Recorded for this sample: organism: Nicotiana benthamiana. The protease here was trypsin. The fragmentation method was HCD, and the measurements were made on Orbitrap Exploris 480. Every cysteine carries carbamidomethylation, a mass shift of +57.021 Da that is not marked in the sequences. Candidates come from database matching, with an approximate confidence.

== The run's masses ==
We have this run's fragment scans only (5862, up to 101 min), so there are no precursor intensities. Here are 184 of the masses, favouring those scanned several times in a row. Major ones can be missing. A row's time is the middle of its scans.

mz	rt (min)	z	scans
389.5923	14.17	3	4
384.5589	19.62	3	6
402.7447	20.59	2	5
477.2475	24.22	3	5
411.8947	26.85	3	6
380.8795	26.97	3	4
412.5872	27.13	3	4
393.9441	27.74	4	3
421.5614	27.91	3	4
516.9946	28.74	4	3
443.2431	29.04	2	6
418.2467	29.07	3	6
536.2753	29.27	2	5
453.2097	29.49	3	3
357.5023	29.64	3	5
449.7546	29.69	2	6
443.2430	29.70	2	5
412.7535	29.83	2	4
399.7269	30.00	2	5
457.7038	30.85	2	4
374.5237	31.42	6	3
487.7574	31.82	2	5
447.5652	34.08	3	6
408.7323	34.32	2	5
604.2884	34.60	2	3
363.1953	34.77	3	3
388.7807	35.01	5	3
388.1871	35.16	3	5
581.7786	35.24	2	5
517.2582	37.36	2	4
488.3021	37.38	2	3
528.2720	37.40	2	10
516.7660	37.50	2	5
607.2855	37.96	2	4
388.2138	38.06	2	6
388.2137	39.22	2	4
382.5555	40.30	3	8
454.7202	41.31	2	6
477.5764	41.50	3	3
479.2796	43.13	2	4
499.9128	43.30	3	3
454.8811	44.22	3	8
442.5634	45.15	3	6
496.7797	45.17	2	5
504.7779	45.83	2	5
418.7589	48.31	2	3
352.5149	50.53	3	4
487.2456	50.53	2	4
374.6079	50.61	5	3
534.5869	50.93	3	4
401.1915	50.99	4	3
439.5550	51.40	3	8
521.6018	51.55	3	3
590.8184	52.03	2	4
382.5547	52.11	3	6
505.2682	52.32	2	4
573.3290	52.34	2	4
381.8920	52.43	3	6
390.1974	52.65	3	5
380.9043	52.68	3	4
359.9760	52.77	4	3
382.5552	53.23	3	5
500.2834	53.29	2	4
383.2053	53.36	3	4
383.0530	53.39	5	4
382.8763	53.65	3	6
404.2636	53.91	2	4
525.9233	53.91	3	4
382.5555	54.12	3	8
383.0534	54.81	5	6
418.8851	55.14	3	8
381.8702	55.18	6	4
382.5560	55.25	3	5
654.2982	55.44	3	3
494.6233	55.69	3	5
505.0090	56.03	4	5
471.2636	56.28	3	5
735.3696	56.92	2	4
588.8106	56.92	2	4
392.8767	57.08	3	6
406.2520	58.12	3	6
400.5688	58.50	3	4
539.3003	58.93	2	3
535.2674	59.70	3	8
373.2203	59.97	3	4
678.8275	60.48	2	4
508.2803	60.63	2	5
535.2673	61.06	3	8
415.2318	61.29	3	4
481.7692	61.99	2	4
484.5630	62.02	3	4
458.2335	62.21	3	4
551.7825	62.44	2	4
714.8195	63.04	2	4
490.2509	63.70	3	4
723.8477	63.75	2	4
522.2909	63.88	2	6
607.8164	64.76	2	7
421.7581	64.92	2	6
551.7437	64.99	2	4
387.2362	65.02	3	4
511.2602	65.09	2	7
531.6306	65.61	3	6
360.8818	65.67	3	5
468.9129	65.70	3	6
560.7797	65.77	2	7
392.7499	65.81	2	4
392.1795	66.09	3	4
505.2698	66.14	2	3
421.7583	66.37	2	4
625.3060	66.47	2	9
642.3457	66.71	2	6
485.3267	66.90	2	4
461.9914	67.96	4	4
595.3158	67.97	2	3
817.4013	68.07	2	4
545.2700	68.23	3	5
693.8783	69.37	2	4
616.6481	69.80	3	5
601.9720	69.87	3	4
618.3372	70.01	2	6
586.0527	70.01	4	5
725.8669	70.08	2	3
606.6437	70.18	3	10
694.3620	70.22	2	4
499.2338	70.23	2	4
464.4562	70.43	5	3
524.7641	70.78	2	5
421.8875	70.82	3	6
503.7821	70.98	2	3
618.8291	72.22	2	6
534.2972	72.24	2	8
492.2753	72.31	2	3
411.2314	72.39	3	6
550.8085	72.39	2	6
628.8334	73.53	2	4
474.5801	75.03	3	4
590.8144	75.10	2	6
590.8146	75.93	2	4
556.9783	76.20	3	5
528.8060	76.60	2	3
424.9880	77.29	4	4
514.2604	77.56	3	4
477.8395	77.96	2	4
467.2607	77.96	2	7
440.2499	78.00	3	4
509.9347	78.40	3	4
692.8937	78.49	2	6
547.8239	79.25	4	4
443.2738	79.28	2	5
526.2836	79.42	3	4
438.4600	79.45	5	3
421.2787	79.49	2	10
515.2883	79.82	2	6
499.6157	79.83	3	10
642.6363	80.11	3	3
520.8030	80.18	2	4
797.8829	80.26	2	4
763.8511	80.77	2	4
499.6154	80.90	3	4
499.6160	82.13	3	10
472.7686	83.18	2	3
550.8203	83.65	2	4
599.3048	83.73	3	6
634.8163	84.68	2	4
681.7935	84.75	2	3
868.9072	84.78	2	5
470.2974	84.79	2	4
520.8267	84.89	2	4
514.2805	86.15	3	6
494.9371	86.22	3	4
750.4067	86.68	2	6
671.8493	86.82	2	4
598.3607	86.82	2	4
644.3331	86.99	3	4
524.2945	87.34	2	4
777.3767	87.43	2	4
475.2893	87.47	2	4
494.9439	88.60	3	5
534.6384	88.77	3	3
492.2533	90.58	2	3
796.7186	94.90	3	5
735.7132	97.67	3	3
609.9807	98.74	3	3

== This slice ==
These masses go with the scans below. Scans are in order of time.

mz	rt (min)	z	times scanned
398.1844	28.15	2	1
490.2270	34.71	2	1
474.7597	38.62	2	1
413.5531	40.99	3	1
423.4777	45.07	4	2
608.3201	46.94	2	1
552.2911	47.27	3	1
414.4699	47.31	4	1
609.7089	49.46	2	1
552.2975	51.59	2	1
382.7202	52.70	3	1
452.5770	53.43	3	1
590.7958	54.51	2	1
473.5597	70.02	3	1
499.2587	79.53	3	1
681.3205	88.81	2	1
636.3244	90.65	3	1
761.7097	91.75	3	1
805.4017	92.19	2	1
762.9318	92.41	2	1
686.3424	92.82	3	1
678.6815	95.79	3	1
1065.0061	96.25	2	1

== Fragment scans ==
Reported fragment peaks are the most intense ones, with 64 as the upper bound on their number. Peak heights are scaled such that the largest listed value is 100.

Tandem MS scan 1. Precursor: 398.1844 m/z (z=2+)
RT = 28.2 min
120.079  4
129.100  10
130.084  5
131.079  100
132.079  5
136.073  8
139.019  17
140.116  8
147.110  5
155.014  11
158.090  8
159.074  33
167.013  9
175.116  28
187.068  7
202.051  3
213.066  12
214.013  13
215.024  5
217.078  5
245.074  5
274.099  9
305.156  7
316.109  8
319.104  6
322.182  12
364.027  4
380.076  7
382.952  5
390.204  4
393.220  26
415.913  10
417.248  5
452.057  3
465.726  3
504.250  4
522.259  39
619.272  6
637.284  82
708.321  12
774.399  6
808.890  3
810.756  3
Assignments:
- y1 +R, 175.116
- y2 +F, 322.182
- y3 +A, 393.220
- y4 +E, 522.259
- y5 +D, 637.284
- y6 +A, 708.321
- b2 +SA, 159.074
- b3 +D, 274.099
- y1-NH3, 158.090
- y2-NH3, 305.156
- y4-H2O, 504.250
- y5-H2O, 619.272
- a2, 131.079
- AD internal, 187.068
- DE-CO internal, 217.078
- DE internal, 245.074
- ADE internal, 316.109
- imm. F, 120.079
Match: SADEAFR
Estimated confidence: 99%

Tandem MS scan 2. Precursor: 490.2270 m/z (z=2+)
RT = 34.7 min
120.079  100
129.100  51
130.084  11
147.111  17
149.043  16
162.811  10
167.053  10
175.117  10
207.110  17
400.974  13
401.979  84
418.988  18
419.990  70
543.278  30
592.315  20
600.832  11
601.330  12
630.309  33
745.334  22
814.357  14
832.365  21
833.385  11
Assignments:
- y1 +R, 175.117
- y5, 543.278
- y6 +S, 630.309
- y7 +D, 745.334
- y8 +S, 832.365
- y8-H2O, 814.357
- a2, 207.110
- imm. F, 120.079
Match: FSDSPAAER
Estimated confidence: 99%

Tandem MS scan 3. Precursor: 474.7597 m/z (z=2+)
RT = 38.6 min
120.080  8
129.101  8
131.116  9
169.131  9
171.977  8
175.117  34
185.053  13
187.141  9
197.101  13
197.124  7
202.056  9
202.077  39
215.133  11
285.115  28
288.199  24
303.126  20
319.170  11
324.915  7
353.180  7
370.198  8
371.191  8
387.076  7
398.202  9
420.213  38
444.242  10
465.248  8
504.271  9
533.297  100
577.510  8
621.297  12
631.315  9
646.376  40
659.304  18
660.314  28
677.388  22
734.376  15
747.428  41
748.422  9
Assignments:
- y1 +R, 175.117
- y3 +GS, 319.170
- y4 +T, 420.213
- y5 +I, 533.297
- y6 +I, 646.376
- y7 +T, 747.428
- b2 +SN, 202.077
- b3 +T, 303.126
- b2-NH3, 185.053
- b3-H2O, 285.115
- b4-H2O, 398.202
Match: SNTIITGSR
Estimated confidence: 98%

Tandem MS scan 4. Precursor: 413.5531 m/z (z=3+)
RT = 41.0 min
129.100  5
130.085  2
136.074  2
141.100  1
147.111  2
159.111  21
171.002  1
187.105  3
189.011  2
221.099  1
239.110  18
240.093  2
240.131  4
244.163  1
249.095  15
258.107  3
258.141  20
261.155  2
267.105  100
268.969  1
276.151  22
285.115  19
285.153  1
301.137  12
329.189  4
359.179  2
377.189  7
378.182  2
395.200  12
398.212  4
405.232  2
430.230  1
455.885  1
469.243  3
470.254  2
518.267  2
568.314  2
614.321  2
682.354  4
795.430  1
Assignments:
- y1 +K, 147.111
- y2 +N, 261.155
- y3 +H, 398.212
- y4 +A, 469.243
- y5 +V, 568.314
- y6 +N, 682.354
- y7 +L, 795.430
- b2 +SV, 187.105
- y1-H2O, 129.100
- y1-NH3, 130.085
- y5-NH3++, 276.151
- y9-NH3++, 518.267
- a2, 159.111
- NVA internal, 285.153
- VEQL internal, 470.254
Match: SVEQLNVAHNK
Estimated confidence: 99%

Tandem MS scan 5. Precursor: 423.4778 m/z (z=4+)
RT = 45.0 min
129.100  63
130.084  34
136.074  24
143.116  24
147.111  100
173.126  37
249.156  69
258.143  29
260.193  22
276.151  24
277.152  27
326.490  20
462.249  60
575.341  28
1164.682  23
Assignments:
- y1 +K, 147.111
- y2 +E, 276.151
- y4 +SV, 462.249
- b2++ +KK, 129.100
- y1-NH3, 130.084
- y2-H2O, 258.143
Match: KKTDAQSEEVISVEK
Estimated confidence: 45%
Close rivals: KKTDAQSEEVLSVEK (confidence 45%)

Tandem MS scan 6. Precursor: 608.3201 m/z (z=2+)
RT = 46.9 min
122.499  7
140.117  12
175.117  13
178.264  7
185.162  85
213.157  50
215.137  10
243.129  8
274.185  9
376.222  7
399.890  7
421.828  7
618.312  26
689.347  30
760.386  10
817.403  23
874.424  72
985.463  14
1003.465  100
Assignments:
- y1 +R, 175.117
- y2 +V, 274.185
- y5 +TNE, 618.312
- y6 +A, 689.347
- y7 +A, 760.386
- y8 +G, 817.403
- y9 +G, 874.424
- y10 +E, 1003.465
- b2 +VL, 213.157
- y10-H2O, 985.463
- a2, 185.162
- LE-CO internal, 215.137
- LE internal, 243.129
Match: VLEGGAATNEVR
Estimated confidence: 99%

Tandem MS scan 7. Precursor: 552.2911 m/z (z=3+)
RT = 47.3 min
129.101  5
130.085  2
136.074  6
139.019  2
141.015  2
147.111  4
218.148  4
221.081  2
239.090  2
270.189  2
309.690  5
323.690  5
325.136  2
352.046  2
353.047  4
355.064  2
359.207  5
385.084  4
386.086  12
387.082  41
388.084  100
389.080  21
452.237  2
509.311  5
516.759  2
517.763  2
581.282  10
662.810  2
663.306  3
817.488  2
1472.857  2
Assignments:
- y1 +K, 147.111
- y2 +A, 218.148
- b2 +IR, 270.189
- b5 +PAA, 509.311
- b6++ +H, 323.690
- b7++ +A, 359.207
- b9++ +AD, 452.237
- b10++ +E, 516.759
- b11++ +E, 581.282
- b12++ +Y, 662.810
- y1-H2O, 129.101
- y1-NH3, 130.085
- imm. Y, 136.074
Match: IRPAAHAADEEYIAK
Estimated confidence: 99%

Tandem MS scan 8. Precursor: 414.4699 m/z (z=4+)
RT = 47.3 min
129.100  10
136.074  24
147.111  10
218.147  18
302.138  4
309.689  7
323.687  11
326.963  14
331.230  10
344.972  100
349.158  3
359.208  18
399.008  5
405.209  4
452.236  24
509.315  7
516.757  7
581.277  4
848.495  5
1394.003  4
The same neutral mass as scan 7, at another charge and at about the same time. The peaks in common include that scan's b5, b6++, b7++, b9++, b10++, b11++, y1 and y2.
Assignments:
- y1 +K, 147.111
- y2 +A, 218.147
- y3 +I, 331.230
- b5, 509.315
- b6++ +H, 323.687
- b7++ +A, 359.208
- b9++ +AD, 452.236
- b10++ +E, 516.757
- b11++ +E, 581.277
- y1-H2O, 129.100
- imm. Y, 136.074
Match: IRPAAHAADEEYIAK
Estimated confidence: 99%

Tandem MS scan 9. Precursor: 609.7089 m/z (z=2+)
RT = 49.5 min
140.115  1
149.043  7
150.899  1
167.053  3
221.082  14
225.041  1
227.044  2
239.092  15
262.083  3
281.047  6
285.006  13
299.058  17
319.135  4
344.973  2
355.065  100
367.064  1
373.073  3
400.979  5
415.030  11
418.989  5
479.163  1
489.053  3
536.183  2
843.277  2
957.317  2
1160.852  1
Assignments:
- y2 +HY, 319.135
- y3 +C, 479.163
- y4 +G, 536.183
- y6 +CF, 843.277
- y7 +N, 957.317
- b2 +TC, 262.083
Match: TCNCFGCHY
Estimated confidence: 90%

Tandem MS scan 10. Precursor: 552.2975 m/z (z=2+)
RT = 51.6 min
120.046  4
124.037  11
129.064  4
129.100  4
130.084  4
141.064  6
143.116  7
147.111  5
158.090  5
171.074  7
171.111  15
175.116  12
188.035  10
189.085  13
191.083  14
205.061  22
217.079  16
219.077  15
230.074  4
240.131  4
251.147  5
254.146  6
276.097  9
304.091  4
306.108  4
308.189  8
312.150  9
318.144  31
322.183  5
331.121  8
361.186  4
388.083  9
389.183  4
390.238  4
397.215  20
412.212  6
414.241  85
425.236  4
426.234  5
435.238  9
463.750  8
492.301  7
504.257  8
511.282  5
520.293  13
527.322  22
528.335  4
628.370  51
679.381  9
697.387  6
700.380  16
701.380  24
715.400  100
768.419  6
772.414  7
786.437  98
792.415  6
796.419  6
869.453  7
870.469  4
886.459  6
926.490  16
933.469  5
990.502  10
Assignments:
- y1 +R, 175.116
- y4 +PAA, 414.241
- y5 +I, 527.322
- y6 +T, 628.370
- y7 +S, 715.400
- y8 +A, 786.437
- y9 +M(ox), 933.469
- b2 +LG, 171.111
- b3 +M(ox), 318.144
- b4 +A, 389.183
- y1-NH3, 158.090
- y4-NH3, 397.215
- y7-H2O, 697.387
- y8-H2O, 768.419
- y10-CH4SO, 926.490
- b3-CH4SO, 254.146
- b5-CH4SO, 412.212
- a2, 143.116
- a4, 361.186
- precursor-CH4SO++, 520.293
- ST-H2O internal, 171.074
- ST internal, 189.085
- M(ox)A-CO internal, 191.083
- GM(ox) internal, 205.061
- M(ox)A internal, 219.077
- PAA internal, 240.131
- GM(ox)A internal, 276.097
- M(ox)AS internal, 306.108
Match: LGM(ox)ASTIPAAR
Estimated confidence: 99%

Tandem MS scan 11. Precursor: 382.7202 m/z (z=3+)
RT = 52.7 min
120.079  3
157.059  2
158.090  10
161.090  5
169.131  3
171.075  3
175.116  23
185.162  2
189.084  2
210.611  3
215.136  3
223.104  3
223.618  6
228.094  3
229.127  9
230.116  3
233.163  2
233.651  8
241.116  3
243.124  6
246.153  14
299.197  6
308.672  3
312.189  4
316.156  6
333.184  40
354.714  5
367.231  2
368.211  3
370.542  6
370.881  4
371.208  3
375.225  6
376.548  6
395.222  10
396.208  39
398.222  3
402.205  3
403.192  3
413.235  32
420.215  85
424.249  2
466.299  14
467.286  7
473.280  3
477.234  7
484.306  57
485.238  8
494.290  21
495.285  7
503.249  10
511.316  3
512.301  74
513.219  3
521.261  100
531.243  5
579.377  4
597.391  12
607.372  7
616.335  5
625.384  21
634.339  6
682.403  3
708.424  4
Assignments: no assignments
Match: no peptide assigned

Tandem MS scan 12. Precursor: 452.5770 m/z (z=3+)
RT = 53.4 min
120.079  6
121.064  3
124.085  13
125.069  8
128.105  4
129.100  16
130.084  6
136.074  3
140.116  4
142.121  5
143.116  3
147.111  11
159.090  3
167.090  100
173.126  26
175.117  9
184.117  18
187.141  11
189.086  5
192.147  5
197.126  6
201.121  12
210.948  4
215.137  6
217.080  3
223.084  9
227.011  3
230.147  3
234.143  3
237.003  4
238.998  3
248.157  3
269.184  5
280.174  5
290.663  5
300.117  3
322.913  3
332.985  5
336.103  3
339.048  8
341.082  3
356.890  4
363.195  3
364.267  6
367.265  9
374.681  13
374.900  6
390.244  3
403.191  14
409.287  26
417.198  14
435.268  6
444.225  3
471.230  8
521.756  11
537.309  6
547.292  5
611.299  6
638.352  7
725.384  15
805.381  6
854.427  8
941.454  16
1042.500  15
Assignments:
- y1 +R, 175.117
- y3 +SK, 390.244
- y4 +F, 537.309
- y5 +T, 638.352
- y6 +S, 725.384
- y6++, 363.195
- y7 +E, 854.427
- y8 +S, 941.454
- y8++, 471.230
- y9 +T, 1042.500
- y9++, 521.756
- b2 +IT, 215.137
- b2-H2O, 197.126
- a2, 187.141
- imm. F, 120.079
Match: ITVTSESTFSKR
Estimated confidence: 99%

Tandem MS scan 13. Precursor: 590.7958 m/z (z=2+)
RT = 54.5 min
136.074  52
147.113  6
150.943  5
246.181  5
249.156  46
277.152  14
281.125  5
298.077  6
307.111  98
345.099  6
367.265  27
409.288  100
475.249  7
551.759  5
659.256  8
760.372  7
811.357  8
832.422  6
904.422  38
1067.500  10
Assignments:
- y1 +K, 147.113
- y2 +V, 246.181
- y4 +ND, 475.249
- y7 +GID, 760.372
- y9 +SG, 904.422
- y10 +Y, 1067.500
- b2 +IY, 277.152
- a2, 249.156
- imm. Y, 136.074
Match: IYSGGIDNDVK
Estimated confidence: 99%

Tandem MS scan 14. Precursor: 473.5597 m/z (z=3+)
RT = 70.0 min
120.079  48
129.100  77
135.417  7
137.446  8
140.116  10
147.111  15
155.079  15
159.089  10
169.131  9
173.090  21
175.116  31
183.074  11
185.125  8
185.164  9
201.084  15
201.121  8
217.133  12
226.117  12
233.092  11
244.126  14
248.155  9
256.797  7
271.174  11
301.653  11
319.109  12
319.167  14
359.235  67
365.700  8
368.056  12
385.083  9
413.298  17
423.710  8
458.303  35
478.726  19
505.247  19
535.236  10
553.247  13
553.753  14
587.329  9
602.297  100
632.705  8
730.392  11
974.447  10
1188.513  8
Assignments:
- y1 +R, 175.116
- y3 +GS, 319.167
- y4 +W, 505.247
- y5 +P, 602.297
- y5++, 301.653
- y6 +K, 730.392
- y6++, 365.700
- y8 +ED, 974.447
- y9++ +M, 553.247
- b2 +EA, 201.084
- y8-H2O++, 478.726
- b2-H2O, 183.074
- a2, 173.090
- imm. W, 159.089
- y9++ isotope, 553.753
Match: EALMEDKPWGSR
Estimated confidence: 90%

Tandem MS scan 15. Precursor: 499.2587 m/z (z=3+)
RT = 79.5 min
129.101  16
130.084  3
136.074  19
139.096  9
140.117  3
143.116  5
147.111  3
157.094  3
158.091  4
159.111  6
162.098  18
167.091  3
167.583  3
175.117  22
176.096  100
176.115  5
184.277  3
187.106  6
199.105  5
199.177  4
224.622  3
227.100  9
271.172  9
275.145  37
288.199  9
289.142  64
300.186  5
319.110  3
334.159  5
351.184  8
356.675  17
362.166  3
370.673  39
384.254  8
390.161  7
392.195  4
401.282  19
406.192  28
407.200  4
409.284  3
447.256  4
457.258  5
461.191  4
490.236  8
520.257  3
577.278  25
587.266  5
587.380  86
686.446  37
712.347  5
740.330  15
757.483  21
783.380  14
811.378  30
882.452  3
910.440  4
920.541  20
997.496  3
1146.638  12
Assignments: no assignments
Match: none found

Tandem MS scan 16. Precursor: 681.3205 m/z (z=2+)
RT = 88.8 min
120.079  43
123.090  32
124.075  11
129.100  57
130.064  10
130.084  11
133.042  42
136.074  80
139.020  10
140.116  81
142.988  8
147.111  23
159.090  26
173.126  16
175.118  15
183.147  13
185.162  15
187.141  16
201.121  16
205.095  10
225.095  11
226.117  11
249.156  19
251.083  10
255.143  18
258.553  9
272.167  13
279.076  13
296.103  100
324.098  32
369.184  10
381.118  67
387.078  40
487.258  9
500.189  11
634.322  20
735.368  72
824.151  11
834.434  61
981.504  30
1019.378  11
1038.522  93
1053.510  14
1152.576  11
Assignments:
- y1 +R, 175.118
- y2 +P, 272.167
- y4 +TN, 487.258
- y5 +F, 634.322
- y6 +T, 735.368
- y7 +V, 834.434
- y8 +F, 981.504
- y9 +G, 1038.522
- b2 +CY, 324.098
- b3 +G, 381.118
- y2-NH3, 255.143
- y3-NH3, 369.184
- a1, 133.042
- a2, 296.103
- VT-CO internal, 173.126
- VT internal, 201.121
- GF internal, 205.095
- imm. F, 120.079
- imm. Y, 136.074
Match: CYGFVTFTNPR
Estimated confidence: 99%

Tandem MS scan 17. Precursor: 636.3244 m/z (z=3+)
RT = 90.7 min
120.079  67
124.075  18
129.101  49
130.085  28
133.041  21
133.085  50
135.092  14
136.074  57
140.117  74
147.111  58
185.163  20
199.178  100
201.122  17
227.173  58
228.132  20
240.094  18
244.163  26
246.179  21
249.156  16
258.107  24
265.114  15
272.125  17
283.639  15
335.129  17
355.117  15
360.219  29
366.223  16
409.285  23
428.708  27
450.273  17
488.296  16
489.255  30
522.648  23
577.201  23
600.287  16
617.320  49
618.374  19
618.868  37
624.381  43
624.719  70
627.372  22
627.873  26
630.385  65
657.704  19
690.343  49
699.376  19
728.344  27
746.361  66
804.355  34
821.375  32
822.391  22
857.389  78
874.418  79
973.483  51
Assignments:
- y1 +K, 147.111
- y2 +V, 246.179
- y3 +N, 360.219
- y5 +QE, 617.320
- y6 +E, 746.361
- y7 +Q, 874.418
- y8 +V, 973.483
- b2 +LL, 227.173
- b6, 690.343
- b7 +M, 821.375
- y1-H2O, 129.101
- y1-NH3, 130.085
- y5-NH3, 600.287
- y6-H2O, 728.344
- y7-NH3, 857.389
- y7-H2O++, 428.708
- b7-NH3, 804.355
- a2, 199.178
- VQ internal, 228.132
- QE-H2O internal, 240.094
- QE internal, 258.107
- YGN internal, 335.129
- imm. Y, 136.074
Match: LLEYGNMLVQEQENVK
Estimated confidence: 99%

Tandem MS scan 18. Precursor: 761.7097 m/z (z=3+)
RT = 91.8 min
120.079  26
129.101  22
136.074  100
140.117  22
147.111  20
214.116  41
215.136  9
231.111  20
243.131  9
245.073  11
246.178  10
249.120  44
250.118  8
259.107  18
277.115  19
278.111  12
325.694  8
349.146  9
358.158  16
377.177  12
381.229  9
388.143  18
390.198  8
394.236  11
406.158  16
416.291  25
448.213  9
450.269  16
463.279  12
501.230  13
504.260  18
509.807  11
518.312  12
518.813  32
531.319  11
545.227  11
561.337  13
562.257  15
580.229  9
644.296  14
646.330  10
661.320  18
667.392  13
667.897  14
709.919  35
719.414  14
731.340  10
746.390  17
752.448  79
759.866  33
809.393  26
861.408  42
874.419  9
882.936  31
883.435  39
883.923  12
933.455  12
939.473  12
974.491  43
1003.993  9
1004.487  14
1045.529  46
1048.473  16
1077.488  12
Assignments:
- y1 +K, 147.111
- y3 +LR, 416.291
- y4 +D, 531.319
- y8, 933.455
- y9 +D, 1048.473
- y14++, 759.866
- y15++ +V, 809.393
- y16++ +F, 882.936
- y17++ +I, 939.473
- y18++ +E, 1003.993
- b2 +EF, 277.115
- b3 +E, 406.158
- y1-H2O, 129.101
- y16-NH3++, 874.419
- b2-H2O, 259.107
- b3-H2O, 388.143
- b4-H2O, 501.230
- b8-H2O, 861.408
- b9-H2O, 974.491
- a2, 249.120
- VGG internal, 214.116
- FEI internal, 390.198
- imm. F, 120.079
- y16++ isotope, 883.435
- y18++ isotope, 1004.487
Match: EFEIFVGGLDKDATDDDLRK
Estimated confidence: 99%

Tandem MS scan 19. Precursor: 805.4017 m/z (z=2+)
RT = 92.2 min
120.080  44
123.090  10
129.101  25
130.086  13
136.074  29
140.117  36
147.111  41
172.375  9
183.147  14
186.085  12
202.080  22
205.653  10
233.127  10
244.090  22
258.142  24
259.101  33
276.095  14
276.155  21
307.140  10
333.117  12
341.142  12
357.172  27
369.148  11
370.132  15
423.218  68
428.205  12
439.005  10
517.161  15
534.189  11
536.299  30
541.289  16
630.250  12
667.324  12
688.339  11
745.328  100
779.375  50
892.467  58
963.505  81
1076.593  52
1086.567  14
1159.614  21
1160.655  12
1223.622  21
Assignments:
- y1 +K, 147.111
- y2 +E, 276.155
- y3 +F, 423.218
- y4 +I, 536.299
- y6 +NE, 779.375
- y7 +I, 892.467
- y8 +A, 963.505
- y9 +L, 1076.593
- y10 +M(ox), 1223.622
- b2 +SN, 202.080
- b3 +G, 259.101
- b5 +QM(ox), 534.189
- y1-H2O, 129.101
- y1-NH3, 130.086
- y2-H2O, 258.142
- y10-CH4SO, 1159.614
- b4-H2O, 369.148
- b4-NH3, 370.132
- b5-NH3, 517.161
- b6-NH3, 630.250
- GQ internal, 186.085
- NE internal, 244.090
- QM(ox) internal, 276.095
- GQM(ox) internal, 333.117
- INE internal, 357.172
- imm. F, 120.080
Match: SNGQM(ox)LAINEIFEK
Estimated confidence: 99%

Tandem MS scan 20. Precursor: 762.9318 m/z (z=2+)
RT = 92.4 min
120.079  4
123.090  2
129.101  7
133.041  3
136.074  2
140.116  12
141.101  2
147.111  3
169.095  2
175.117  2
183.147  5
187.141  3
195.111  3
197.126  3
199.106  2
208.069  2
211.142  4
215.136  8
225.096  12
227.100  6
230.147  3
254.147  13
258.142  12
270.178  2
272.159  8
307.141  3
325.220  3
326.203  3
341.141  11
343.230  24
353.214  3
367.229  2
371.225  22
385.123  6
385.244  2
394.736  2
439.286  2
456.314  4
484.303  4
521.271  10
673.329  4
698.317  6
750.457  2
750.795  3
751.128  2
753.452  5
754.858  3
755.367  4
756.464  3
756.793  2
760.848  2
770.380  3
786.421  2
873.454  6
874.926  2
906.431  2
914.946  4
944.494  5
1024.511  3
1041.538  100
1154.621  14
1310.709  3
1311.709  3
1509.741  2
Assignments:
- y1 +R, 175.117
- y6, 786.421
- y7 +S, 873.454
- y8 +A, 944.494
- y9 +P, 1041.538
- y9++, 521.271
- y10 +I, 1154.621
- y12 +GV, 1310.709
- b2 +LT, 215.136
- b3 +G, 272.159
- b4 +V, 371.225
- b5 +I, 484.303
- y9-NH3, 1024.511
- b2-H2O, 197.126
- b3-H2O, 254.147
- b4-H2O, 353.214
- a2, 187.141
- a4, 343.230
- a5, 456.314
- PA-CO internal, 141.101
- PA internal, 169.095
- IP-CO internal, 183.147
- IP internal, 211.142
- TGV internal, 258.142
- GVI internal, 270.178
- GVIP internal, 367.229
- imm. C(cam), 133.041
- y12 isotope, 1311.709
Match: LTGVIPASICQLPR
Estimated confidence: 99%

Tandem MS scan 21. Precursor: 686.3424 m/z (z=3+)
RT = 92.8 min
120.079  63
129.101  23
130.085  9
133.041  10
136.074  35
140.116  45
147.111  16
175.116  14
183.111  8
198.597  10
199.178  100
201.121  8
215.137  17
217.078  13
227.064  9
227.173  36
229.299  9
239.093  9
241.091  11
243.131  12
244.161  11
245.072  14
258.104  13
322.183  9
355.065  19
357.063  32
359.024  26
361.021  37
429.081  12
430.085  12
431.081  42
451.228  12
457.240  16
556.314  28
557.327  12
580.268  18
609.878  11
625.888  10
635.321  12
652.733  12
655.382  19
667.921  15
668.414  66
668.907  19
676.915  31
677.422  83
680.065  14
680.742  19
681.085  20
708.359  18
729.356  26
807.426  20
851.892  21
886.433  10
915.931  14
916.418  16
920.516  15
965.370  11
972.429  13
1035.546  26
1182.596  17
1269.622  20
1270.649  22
Assignments:
- y1 +R, 175.116
- y2 +F, 322.183
- y3 +E, 451.228
- y4 +E, 580.268
- y5 +K, 708.359
- y6 +V, 807.426
- y7 +I, 920.516
- y8 +D, 1035.546
- y9 +F, 1182.596
- y10 +S, 1269.622
- y10++, 635.321
- y12++ +ST, 729.356
- y15++ +EDE, 915.931
- b2 +LL, 227.173
- a2, 199.178
- imm. F, 120.079
Match: LLEDESTSFDIVKEEFR
Estimated confidence: 99%

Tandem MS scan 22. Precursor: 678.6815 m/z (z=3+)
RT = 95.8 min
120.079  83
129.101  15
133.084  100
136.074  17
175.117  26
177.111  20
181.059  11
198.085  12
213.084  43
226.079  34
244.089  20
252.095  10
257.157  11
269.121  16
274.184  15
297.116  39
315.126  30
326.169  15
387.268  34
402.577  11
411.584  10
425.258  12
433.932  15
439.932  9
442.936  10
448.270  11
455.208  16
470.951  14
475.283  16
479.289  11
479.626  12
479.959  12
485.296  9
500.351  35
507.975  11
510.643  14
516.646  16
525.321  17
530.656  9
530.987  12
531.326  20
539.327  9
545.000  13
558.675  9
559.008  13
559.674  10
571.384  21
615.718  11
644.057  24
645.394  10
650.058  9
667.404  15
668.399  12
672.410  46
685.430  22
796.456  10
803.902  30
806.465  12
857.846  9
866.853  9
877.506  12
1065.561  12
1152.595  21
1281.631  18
Assignments:
- y4, 475.283
- y7 +AFI, 806.465
- y8 +A, 877.506
- y10 +GM, 1065.561
- y11 +S, 1152.595
- y12 +E, 1281.631
- y15++ +PDI, 803.902
- b2 +EN, 244.089
- b3 +A, 315.126
- y1-H2O, 129.101
- b2-H2O, 226.079
- b3-H2O, 297.116
- LPD internal, 326.169
- PDIE internal, 455.208
- imm. F, 120.079
Match: ENALPDIESGMAAFIAEKK
Estimated confidence: 99%

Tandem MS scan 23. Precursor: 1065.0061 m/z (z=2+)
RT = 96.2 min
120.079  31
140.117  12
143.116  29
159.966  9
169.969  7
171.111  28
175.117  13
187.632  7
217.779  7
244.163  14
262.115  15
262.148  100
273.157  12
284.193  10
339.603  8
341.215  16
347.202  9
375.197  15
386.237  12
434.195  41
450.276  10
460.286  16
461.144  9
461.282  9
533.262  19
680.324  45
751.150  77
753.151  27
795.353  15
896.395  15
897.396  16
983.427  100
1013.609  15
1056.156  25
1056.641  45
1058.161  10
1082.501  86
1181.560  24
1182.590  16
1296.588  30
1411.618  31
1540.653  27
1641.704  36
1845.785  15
Assignments:
- y1 +R, 175.117
- y2 +S, 262.148
- y4 +GD, 434.195
- y5 +V, 533.262
- y6 +F, 680.324
- y7 +D, 795.353
- y8 +T, 896.395
- y9 +S, 983.427
- y10 +V, 1082.501
- y11 +V, 1181.560
- y12 +D, 1296.588
- y13 +D, 1411.618
- y14 +E, 1540.653
- y15 +T, 1641.704
- y17 +GF, 1845.785
- b2 +GI, 171.111
- b3 +L, 284.193
- b4 +G, 341.215
- a2, 143.116
- TEDD internal, 461.144
- imm. F, 120.079
- y8 isotope, 897.396
Match: GILGFTEDDVVSTDFVGDSR
Estimated confidence: 99%

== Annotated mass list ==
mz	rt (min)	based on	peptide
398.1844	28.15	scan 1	SADEAFR
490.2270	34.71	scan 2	FSDSPAAER
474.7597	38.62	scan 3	SNTIITGSR
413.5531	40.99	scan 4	SVEQLNVAHNK
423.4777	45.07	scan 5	KKTDAQSEEVISVEK (I or L uncertain)
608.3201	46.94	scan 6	VLEGGAATNEVR
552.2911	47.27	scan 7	IRPAAHAADEEYIAK
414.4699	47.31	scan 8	IRPAAHAADEEYIAK
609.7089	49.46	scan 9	TCNCFGCHY
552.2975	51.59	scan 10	LGM(ox)ASTIPAAR
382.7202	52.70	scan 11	unknown
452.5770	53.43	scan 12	ITVTSESTFSKR
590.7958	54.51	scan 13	IYSGGIDNDVK
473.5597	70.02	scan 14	EALMEDKPWGSR
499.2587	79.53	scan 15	unknown
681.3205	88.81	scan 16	CYGFVTFTNPR
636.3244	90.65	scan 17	LLEYGNMLVQEQENVK
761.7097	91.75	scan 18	EFEIFVGGLDKDATDDDLRK
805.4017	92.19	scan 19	SNGQM(ox)LAINEIFEK
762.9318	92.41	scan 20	LTGVIPASICQLPR
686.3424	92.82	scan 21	LLEDESTSFDIVKEEFR
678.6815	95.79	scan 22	ENALPDIESGMAAFIAEKK
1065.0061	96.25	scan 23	GILGFTEDDVVSTDFVGDSR